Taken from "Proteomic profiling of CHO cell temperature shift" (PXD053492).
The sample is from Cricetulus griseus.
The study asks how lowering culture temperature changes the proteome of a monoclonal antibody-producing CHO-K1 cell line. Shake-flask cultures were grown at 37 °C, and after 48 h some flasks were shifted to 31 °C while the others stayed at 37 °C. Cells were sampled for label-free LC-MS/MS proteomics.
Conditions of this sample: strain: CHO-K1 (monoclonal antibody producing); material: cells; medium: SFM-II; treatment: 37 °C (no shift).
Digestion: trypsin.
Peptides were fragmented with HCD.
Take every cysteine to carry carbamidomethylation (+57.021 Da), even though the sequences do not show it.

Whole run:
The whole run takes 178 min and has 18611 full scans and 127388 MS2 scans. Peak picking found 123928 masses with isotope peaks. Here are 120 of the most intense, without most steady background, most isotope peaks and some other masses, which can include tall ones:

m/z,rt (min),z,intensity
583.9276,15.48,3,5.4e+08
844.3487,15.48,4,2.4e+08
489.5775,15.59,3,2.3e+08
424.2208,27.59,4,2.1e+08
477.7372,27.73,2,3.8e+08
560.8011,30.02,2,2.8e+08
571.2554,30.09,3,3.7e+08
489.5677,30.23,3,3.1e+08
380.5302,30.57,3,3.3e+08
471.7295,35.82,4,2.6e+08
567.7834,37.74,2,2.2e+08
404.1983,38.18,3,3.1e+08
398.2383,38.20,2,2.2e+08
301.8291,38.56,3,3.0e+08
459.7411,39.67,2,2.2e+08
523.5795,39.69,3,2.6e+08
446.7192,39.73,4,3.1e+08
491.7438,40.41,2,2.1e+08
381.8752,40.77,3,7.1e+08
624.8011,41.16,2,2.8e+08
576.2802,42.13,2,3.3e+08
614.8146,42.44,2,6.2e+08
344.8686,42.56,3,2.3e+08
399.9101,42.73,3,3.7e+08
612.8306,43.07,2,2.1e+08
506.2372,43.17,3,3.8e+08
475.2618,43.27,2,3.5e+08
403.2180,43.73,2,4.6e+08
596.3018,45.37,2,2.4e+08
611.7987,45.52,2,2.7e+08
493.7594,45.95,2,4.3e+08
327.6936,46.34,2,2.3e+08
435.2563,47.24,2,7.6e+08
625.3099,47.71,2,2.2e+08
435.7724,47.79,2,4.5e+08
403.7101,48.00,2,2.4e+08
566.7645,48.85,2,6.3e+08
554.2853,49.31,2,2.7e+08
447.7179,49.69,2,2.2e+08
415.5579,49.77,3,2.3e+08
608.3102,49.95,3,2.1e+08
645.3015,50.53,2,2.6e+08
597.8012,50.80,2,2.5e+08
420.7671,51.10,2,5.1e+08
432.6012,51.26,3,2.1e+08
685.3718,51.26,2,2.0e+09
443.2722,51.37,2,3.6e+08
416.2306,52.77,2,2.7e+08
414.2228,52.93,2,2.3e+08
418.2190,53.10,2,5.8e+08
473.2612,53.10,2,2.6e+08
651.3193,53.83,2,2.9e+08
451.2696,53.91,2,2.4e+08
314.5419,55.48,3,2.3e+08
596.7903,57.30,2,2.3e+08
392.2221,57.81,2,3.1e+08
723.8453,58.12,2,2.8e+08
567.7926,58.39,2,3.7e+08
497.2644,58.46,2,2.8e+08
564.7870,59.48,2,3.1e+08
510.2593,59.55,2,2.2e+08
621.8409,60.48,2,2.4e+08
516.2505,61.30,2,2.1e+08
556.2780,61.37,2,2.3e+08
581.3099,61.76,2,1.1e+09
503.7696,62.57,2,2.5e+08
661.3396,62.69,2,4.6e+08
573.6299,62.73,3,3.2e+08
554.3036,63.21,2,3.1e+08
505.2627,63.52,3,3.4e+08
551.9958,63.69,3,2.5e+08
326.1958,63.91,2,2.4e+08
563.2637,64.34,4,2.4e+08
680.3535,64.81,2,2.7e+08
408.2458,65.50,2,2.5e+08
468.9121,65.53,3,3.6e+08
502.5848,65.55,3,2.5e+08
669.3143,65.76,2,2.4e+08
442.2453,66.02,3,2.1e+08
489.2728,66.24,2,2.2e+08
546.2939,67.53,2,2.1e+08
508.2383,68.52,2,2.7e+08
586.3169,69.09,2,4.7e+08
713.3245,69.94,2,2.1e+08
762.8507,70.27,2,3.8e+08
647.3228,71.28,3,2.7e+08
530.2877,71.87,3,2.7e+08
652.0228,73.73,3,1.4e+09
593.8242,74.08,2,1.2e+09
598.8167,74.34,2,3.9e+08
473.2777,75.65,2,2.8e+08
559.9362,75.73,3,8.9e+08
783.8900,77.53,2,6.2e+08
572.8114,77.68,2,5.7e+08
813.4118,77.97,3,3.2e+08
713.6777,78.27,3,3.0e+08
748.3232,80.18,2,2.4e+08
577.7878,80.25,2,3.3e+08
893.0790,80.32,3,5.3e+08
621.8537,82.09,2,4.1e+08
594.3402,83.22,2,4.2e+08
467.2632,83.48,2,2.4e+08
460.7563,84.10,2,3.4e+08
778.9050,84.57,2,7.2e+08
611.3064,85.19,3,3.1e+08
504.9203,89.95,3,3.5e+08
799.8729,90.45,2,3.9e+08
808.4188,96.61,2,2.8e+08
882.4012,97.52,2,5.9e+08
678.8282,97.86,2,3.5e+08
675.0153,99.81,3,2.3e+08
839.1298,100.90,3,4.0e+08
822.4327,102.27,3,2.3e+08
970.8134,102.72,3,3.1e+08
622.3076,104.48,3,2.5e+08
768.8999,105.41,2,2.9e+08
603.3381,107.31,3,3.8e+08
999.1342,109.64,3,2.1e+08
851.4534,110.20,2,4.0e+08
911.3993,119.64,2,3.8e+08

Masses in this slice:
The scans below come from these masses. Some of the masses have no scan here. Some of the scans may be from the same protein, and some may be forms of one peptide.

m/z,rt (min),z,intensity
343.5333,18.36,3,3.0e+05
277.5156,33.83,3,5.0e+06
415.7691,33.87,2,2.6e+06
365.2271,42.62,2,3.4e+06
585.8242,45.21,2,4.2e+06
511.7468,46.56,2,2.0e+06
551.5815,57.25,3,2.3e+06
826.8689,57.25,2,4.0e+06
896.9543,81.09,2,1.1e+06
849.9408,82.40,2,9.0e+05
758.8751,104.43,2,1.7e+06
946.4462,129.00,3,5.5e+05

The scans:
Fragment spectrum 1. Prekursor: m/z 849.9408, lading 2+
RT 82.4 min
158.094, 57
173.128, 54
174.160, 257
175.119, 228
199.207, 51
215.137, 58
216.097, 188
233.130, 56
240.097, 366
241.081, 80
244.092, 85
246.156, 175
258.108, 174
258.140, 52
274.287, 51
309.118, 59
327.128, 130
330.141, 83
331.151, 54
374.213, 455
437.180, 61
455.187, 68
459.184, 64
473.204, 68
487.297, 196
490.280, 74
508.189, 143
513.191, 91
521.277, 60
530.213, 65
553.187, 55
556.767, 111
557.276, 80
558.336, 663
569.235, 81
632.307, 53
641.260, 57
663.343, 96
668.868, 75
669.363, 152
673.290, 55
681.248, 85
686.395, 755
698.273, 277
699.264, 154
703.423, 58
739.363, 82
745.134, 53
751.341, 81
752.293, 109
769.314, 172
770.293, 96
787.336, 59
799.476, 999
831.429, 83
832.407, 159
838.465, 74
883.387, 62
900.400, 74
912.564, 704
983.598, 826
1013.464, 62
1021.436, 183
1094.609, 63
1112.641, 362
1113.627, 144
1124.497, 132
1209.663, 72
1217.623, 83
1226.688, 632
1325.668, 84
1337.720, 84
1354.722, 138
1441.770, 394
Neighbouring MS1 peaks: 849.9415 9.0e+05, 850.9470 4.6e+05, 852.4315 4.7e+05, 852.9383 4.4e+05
Proposed peptide: EQSQNEALLQAIQAR [secure, 99%]
Fragment matches: 158.094 y1-NH3 | 175.119 y1 | 216.097 internal QS | 240.097 b2-H2O | 241.081 b2-NH3 | 244.092 internal NE | 246.156 y2 | 258.108 b2 | 327.128 b3-H2O | 330.141 internal SQN | 374.213 y3 | 455.187 b4-H2O | 459.184 internal SQNE | 473.204 b4 | 487.297 y4 | 558.336 y5 | 569.235 b5-H2O | 668.868 y12-H2O++ | 669.363 y6-NH3 | 686.395 y6 | 698.273 b6-H2O | 699.264 b6-NH3 | 769.314 b7-H2O | 770.293 b7-NH3 | 799.476 y7 | 883.387 b8-NH3 | 900.400 b8 | 912.564 y8 | 983.598 y9 | 1112.641 y10 | 1209.663 y11-NH3 | 1226.688 y11 | 1325.668 b12 | 1337.720 y12-NH3 | 1441.770 y13

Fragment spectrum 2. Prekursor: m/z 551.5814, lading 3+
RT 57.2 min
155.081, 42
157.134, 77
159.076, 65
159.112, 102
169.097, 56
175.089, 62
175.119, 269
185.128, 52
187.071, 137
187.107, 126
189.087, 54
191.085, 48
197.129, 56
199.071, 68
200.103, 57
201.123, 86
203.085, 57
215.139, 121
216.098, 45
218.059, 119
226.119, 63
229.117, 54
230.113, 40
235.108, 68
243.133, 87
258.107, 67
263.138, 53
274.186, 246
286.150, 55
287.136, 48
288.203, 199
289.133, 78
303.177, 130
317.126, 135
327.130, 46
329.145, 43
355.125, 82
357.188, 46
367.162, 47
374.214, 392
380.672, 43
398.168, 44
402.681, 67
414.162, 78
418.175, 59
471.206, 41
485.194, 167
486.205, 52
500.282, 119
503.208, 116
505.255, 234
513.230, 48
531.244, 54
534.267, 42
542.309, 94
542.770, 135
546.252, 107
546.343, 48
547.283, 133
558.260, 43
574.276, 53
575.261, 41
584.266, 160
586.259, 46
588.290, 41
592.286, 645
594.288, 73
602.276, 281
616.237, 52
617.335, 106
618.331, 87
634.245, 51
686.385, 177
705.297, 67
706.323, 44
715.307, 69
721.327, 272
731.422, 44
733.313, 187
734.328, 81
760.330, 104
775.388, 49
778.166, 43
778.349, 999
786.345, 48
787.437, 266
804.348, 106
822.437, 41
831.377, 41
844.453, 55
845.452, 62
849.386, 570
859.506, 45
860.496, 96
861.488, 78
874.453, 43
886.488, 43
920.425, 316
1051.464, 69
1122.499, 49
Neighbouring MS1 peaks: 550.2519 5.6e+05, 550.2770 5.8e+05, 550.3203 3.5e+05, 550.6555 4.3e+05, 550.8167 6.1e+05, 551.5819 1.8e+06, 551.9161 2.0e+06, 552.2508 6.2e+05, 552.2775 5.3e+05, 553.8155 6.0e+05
Proposed peptide: VSESGAAMAAGESMAQR [secure, 99%]
Fragment matches: 159.076 internal GE-CO | 159.112 a2 | 169.097 b2-H2O | 175.089 internal AM-CO | 175.119 y1 | 187.071 internal GE | 187.107 b2 | 200.103 internal AQ | 203.085 internal AM | 216.098 internal SGA | 258.107 internal AGE | 286.150 y2-NH3 | 287.136 internal SGAA | 303.177 y2 | 329.145 internal AAGE | 357.188 y3-NH3 | 374.214 y3 | 380.672 y7-H2O++ | 418.175 internal SMAQ | 505.255 y4 | 513.230 b6-H2O | 531.244 b6 | 574.276 y5-H2O | 575.261 y5-NH3 | 584.266 b7-H2O | 592.286 y5 | 602.276 b7 | 715.307 b8-H2O | 721.327 y6 | 733.313 b8 | 778.349 y7 | 786.345 b9-H2O | 804.348 b9 | 831.377 y8-H2O | 849.386 y8 | 920.425 y9 | 1051.464 y10 | 1122.499 y11

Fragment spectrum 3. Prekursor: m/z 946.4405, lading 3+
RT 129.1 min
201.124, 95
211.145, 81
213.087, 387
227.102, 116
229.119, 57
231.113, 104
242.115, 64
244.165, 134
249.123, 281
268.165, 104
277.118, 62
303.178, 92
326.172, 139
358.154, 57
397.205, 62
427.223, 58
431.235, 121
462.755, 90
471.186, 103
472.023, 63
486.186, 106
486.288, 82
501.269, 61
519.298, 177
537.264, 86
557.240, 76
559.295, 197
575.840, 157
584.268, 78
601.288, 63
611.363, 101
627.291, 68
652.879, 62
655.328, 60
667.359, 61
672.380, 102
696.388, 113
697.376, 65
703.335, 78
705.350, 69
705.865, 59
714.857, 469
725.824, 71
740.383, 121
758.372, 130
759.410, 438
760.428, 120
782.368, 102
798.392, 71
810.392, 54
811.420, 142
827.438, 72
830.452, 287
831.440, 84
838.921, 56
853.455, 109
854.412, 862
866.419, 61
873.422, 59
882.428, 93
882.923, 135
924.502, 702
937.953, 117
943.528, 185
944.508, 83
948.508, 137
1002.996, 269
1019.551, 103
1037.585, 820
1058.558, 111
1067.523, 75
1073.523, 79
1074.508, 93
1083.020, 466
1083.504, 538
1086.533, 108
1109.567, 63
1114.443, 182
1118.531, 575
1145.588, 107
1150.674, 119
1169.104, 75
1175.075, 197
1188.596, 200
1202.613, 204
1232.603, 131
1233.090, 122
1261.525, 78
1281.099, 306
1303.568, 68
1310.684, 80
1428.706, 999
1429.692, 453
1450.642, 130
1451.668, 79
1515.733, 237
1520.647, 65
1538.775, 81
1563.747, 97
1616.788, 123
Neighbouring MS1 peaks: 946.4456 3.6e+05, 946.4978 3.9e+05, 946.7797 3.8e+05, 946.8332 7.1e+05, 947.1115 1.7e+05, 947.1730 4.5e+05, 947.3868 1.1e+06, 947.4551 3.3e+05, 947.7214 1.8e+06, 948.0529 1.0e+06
Proposed peptide: EFPDLACLQSIIFDDERSPEEQAK [secure, 99%]
Fragment matches: 201.124 y2-NH3 | 249.123 a2 | 277.118 b2 | 326.172 internal PDL | 397.205 internal PDLA | 471.186 b4-H2O | 537.264 y9++ | 557.240 internal PDLAC | 584.268 b5-H2O | 725.824 y12++ | 782.368 y13++ | 838.921 y14++ | 854.412 y22+++ | 873.422 y15-H2O++ | 882.428 y15++ | 882.923 y15++ isotope | 937.953 y16-NH3++ | 1002.996 y17++ | 1073.523 y9 | 1074.508 b9 | 1083.020 y18++ | 1118.531 y19++ | 1175.075 y20++ | 1232.603 y21++ | 1281.099 y22++ | 1303.568 y11 | 1450.642 y12 | 1563.747 y13
Probably mixed in: LPLTDAELALIATSPEGSDLASLQQQR, 3+, precursor 946.49. Ions: 211.145 b2 | 303.178 y2 | 431.235 y3 | 559.295 y4 | 672.380 y5 | 740.383 b7 | 759.410 y6 | 830.452 y7 | 924.502 b9 | 943.528 y8 | 1037.585 b10 | 1058.558 y9 | 1145.588 y10 | 1150.674 b11 | 1202.613 y11 | 1428.706 y13 | 1515.733 y14 | 1616.788 y15

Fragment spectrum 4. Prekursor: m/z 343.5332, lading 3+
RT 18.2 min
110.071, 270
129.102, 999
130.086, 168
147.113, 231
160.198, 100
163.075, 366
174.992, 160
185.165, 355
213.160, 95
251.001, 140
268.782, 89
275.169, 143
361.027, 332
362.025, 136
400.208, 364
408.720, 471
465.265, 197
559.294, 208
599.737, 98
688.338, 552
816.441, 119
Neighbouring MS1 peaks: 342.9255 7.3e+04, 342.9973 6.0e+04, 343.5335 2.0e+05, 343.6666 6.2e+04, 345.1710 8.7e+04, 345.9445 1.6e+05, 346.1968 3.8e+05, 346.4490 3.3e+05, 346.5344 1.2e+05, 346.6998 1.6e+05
Proposed peptide: VLKEFHGAK [secure, 99%]
Fragment matches: 110.071 Imm-H | 129.102 y1-H2O | 130.086 y1-NH3 | 147.113 y1 | 185.165 a2 | 213.160 b2 | 275.169 y3 | 400.208 y7-NH3++ | 408.720 y7++ | 465.265 y8++ | 559.294 y5 | 688.338 y6 | 816.441 y7

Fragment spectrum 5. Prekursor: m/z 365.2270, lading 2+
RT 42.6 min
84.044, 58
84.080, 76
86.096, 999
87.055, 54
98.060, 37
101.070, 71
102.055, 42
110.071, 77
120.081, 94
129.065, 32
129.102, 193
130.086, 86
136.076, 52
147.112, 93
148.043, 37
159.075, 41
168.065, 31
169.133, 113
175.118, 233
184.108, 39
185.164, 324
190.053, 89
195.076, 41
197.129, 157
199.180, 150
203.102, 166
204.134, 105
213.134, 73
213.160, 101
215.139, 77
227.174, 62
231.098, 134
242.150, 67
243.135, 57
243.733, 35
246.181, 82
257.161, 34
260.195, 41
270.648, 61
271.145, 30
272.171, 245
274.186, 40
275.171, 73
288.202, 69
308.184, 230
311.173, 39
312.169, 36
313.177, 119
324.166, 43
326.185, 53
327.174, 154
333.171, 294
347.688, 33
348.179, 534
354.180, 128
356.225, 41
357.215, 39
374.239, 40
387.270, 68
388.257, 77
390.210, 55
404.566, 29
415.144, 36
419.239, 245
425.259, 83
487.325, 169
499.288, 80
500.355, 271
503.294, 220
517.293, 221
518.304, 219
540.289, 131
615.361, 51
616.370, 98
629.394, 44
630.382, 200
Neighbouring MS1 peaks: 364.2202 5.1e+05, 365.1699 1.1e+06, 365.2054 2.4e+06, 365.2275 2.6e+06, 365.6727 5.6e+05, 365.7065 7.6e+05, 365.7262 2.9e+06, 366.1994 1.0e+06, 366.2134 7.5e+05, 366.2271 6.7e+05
Proposed peptide: VLELAGK [secure, 98%]
Fragment matches: 84.044 Imm-E-H2O | 84.080 Imm-K-NH3 | 86.096 Imm-L/I | 102.055 Imm-E | 129.102 y1-H2O | 130.086 y1-NH3 | 147.112 y1 | 185.164 a2 | 204.134 y2 | 213.160 b2 | 242.150 internal LAG | 257.161 y3-H2O | 275.171 y3 | 356.225 parent-H2O++ | 388.257 y4 | 499.288 y5-H2O | 517.293 y5 | 630.382 y6

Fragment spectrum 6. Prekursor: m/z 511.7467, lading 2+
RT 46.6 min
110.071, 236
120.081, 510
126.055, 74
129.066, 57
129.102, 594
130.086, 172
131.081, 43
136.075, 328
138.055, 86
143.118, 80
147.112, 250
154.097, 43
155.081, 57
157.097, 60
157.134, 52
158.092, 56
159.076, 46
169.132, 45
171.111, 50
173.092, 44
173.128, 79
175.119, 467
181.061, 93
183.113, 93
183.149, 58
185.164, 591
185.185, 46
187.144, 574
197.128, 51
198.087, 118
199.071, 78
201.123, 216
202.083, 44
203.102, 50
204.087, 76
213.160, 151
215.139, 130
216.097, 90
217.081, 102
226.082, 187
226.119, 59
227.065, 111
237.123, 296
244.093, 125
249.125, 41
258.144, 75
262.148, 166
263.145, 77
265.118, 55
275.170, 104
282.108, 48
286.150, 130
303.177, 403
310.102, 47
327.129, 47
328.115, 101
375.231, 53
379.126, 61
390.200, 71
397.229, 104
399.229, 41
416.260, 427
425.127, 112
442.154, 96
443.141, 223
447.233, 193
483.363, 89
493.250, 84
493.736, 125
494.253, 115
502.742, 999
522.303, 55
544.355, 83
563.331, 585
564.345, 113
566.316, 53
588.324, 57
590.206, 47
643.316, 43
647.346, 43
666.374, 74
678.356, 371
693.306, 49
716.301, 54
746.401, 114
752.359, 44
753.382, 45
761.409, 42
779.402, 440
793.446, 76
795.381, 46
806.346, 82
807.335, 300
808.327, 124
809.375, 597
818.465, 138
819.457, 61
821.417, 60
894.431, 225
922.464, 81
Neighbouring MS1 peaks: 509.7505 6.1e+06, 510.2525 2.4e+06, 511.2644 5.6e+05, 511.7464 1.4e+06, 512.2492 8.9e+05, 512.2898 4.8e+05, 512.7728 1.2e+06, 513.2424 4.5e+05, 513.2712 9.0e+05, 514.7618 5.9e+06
Proposed peptide: QDTDFIQR [secure, 99%]
Fragment matches: 120.081 Imm-F | 158.092 y1-NH3 | 175.119 y1 | 216.097 a2 | 226.082 b2-H2O | 227.065 b2-NH3 | 244.093 b2 | 286.150 y2-NH3 | 303.177 y2 | 327.129 b3-H2O | 328.115 b3-NH3 | 390.200 y6++ | 399.229 y3-NH3 | 416.260 y3 | 442.154 b4-H2O | 443.141 b4-NH3 | 502.742 parent-H2O++ | 563.331 y4 | 590.206 b5-NH3 | 678.356 y5 | 779.402 y6 | 894.431 y7

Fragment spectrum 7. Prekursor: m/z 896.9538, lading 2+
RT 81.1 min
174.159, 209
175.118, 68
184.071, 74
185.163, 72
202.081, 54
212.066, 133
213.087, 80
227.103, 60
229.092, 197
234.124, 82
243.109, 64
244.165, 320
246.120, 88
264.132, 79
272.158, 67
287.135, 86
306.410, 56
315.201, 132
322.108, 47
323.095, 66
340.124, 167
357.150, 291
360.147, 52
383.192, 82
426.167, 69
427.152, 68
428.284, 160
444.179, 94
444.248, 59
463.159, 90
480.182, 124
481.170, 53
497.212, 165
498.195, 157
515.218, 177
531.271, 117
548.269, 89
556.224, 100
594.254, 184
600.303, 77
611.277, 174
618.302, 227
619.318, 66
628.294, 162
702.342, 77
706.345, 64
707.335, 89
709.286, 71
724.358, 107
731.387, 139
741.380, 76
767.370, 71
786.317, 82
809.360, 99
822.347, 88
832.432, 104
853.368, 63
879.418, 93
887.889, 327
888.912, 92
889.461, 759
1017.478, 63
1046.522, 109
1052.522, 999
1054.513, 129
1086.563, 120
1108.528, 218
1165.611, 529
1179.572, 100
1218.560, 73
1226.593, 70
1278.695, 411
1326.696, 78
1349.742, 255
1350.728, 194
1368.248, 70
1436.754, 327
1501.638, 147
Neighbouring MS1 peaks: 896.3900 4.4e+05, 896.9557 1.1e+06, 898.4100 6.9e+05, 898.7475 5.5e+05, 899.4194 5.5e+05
Proposed peptide: NNQSALLYGTLSSEAPK [secure, 99%]
Fragment matches: 212.066 b2-NH3 | 229.092 b2 | 243.109 internal NQ | 244.165 y2 | 272.158 internal SAL | 287.135 internal QSA | 315.201 y3 | 340.124 b3-NH3 | 357.150 b3 | 426.167 b4-H2O | 427.152 b4-NH3 | 444.179 b4 | 444.248 y4 | 497.212 b5-H2O | 498.195 b5-NH3 | 515.218 b5 | 531.271 y5 | 600.303 y6-H2O | 611.277 b6-NH3 | 618.302 y6 | 628.294 b6 | 724.358 b7-NH3 | 731.387 y7 | 741.380 b7 | 832.432 y8 | 889.461 y9 | 1052.522 y10 | 1165.611 y11 | 1278.695 y12 | 1349.742 y13 | 1436.754 y14

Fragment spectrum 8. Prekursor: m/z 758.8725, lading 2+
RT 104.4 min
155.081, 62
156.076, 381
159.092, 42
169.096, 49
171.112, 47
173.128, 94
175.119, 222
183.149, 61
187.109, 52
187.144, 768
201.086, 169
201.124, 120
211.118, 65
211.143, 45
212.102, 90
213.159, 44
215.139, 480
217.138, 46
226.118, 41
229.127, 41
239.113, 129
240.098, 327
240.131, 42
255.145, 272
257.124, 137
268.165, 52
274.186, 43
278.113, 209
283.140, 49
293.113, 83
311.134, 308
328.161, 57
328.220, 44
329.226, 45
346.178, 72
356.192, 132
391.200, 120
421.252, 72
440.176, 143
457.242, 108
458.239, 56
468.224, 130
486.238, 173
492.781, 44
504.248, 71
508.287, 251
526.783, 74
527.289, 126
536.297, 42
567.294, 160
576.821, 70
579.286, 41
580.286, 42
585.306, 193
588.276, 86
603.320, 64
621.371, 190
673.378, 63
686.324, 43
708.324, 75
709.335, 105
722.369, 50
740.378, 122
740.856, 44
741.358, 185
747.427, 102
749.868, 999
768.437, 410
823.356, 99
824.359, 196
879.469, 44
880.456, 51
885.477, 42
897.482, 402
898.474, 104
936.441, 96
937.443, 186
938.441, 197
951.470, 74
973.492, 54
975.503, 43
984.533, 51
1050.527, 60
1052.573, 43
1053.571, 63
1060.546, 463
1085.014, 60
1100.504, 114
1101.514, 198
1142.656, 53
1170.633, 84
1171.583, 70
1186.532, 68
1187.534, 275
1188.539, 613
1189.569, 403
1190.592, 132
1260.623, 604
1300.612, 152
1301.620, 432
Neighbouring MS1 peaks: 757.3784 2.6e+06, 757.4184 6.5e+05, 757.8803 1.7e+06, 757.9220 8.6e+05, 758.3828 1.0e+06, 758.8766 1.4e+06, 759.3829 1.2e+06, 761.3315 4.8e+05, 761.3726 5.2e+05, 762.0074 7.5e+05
Proposed peptide: QQAEYEFLSFVR [secure, 99%]
Fragment matches: 175.119 y1 | 229.127 a2 | 239.113 b2-H2O | 240.098 b2-NH3 | 257.124 b2 | 274.186 y2 | 311.134 b3-NH3 | 328.161 b3 | 421.252 y3 | 440.176 b4-NH3 | 508.287 y4 | 621.371 y5 | 686.324 y11-NH3++ | 749.868 parent-H2O++ | 768.437 y6 | 879.469 y7-H2O | 880.456 y7-NH3 | 897.482 y7 | 1060.546 y8 | 1171.583 y9-H2O | 1260.623 y10

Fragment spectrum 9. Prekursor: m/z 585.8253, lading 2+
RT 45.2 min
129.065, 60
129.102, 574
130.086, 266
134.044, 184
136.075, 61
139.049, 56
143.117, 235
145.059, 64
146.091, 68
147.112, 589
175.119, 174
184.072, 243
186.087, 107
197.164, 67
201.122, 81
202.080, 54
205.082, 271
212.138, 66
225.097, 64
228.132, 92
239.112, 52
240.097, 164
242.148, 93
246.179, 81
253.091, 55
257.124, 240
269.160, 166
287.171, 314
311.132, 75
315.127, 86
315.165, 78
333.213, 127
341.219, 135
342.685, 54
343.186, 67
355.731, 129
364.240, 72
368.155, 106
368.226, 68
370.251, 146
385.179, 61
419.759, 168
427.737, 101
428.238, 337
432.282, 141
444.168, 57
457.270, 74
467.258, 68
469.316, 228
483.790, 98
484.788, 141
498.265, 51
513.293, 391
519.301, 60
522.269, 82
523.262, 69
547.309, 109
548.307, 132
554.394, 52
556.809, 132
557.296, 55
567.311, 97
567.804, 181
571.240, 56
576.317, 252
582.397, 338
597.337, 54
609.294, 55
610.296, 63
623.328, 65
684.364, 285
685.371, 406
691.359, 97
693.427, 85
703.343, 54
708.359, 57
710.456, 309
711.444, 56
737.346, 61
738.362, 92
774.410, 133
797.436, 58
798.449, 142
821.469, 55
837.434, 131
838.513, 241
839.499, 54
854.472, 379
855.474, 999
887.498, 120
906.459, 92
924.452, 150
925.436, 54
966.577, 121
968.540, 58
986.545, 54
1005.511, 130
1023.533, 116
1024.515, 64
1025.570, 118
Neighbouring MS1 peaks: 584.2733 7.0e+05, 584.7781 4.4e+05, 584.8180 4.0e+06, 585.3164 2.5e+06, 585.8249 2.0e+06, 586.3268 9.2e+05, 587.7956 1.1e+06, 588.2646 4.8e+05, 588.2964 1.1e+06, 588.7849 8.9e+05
Proposed peptide: KIQVLQQQAD [secure, 99%]
Fragment matches: 134.044 y1 | 205.082 y2 | 315.127 y3-H2O | 355.731 b6++ | 419.759 b7++ | 444.168 y4-NH3 | 469.316 b4 | 483.790 b8++ | 519.301 b9++ | 571.240 y5-H2O | 582.397 b5 | 693.427 b6-NH3 | 710.456 b6 | 838.513 b7 | 966.577 b8

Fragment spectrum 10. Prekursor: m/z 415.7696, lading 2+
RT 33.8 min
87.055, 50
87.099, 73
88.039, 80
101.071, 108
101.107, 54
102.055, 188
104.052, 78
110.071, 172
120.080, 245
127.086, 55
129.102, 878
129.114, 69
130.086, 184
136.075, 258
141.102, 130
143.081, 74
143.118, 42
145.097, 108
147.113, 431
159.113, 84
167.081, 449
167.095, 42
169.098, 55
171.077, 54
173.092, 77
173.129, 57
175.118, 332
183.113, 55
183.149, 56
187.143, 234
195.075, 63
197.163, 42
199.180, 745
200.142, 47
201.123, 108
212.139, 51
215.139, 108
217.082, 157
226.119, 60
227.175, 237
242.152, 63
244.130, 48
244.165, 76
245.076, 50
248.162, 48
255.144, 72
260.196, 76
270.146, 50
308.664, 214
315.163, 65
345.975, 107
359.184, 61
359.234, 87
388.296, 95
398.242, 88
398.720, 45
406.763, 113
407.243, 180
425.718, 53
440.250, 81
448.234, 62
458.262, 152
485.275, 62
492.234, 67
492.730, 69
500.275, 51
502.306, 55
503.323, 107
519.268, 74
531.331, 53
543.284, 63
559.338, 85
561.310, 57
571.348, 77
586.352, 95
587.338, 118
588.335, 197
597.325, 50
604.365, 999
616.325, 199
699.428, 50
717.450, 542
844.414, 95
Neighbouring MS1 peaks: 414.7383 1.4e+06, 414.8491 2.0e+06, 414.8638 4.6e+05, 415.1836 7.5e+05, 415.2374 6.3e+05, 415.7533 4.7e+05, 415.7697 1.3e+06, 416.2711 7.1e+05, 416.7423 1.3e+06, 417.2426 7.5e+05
Proposed peptide: ILTDKLK [secure, 99%]
Fragment matches: 88.039 Imm-D | 101.107 Imm-K | 129.102 y1-H2O | 130.086 y1-NH3 | 147.113 y1 | 199.180 a2 | 227.175 b2 | 260.196 y2 | 359.234 y6++ | 388.296 y3 | 406.763 parent-H2O++ | 458.262 internal LTDK | 503.323 y4 | 571.348 b5 | 586.352 y5-H2O | 587.338 y5-NH3 | 604.365 y5 | 699.428 y6-H2O | 717.450 y6

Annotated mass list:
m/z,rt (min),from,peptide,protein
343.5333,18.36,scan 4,VLKEFHGAK,Gatd3
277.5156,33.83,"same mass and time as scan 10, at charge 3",ILTDKLK,Tubulin alpha-1B chain (A0A061HUU1)
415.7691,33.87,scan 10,ILTDKLK,Tubulin alpha-1B chain (A0A061HUU1)
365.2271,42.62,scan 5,VLELAGK,Gatd3
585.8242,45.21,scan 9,KIQVLQQQAD,Tubulin alpha-1B chain (A0A061HUU1)
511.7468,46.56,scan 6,QDTDFIQR,Ndufaf1
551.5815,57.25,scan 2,VSESGAAMAAGESMAQR,Rexo2
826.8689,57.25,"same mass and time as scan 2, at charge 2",VSESGAAMAAGESMAQR,Rexo2
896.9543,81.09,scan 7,NNQSALLYGTLSSEAPK,Ndufaf1
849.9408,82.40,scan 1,EQSQNEALLQAIQAR,Tetratricopeptide repeat protein 4 (G3GTL1)
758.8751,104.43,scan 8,QQAEYEFLSFVR,Rexo2
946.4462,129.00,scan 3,EFPDLACLQSIIFDDERSPEEQAK,Tetratricopeptide repeat protein 4 (G3GTL1)

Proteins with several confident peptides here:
- Scans 1 and 3: 2 peptides of Tetratricopeptide repeat protein 4 (I79_000996, G3GTL1). These scans cover residues 57-80 and 215-229 of its 406 residues.
- Scans 2 and 8: 2 peptides of Oligoribonuclease, mitochondrial (Rexo2, G3I230). These scans cover residues 26-42 and 118-129 of its 237 residues.
- Scans 4 and 5: 2 peptides of Glutamine amidotransferase like class 1 domain containing 3A (Gatd3, A0A8C2MM68). These scans cover residues 160-168 and 260-266 of its 266 residues.
- Scans 6 and 7: 2 peptides of Complex I intermediate-associated protein 30, mitochondrial (Ndufaf1, G3H103). These scans cover residues 158-174 and 226-233 of its 329 residues.
- Scans 9 and 10: 2 peptides of Tubulin alpha-1B chain (H671_xg20191, A0A061HUU1). These scans cover residues 370-379 and 546-552 of its 603 residues.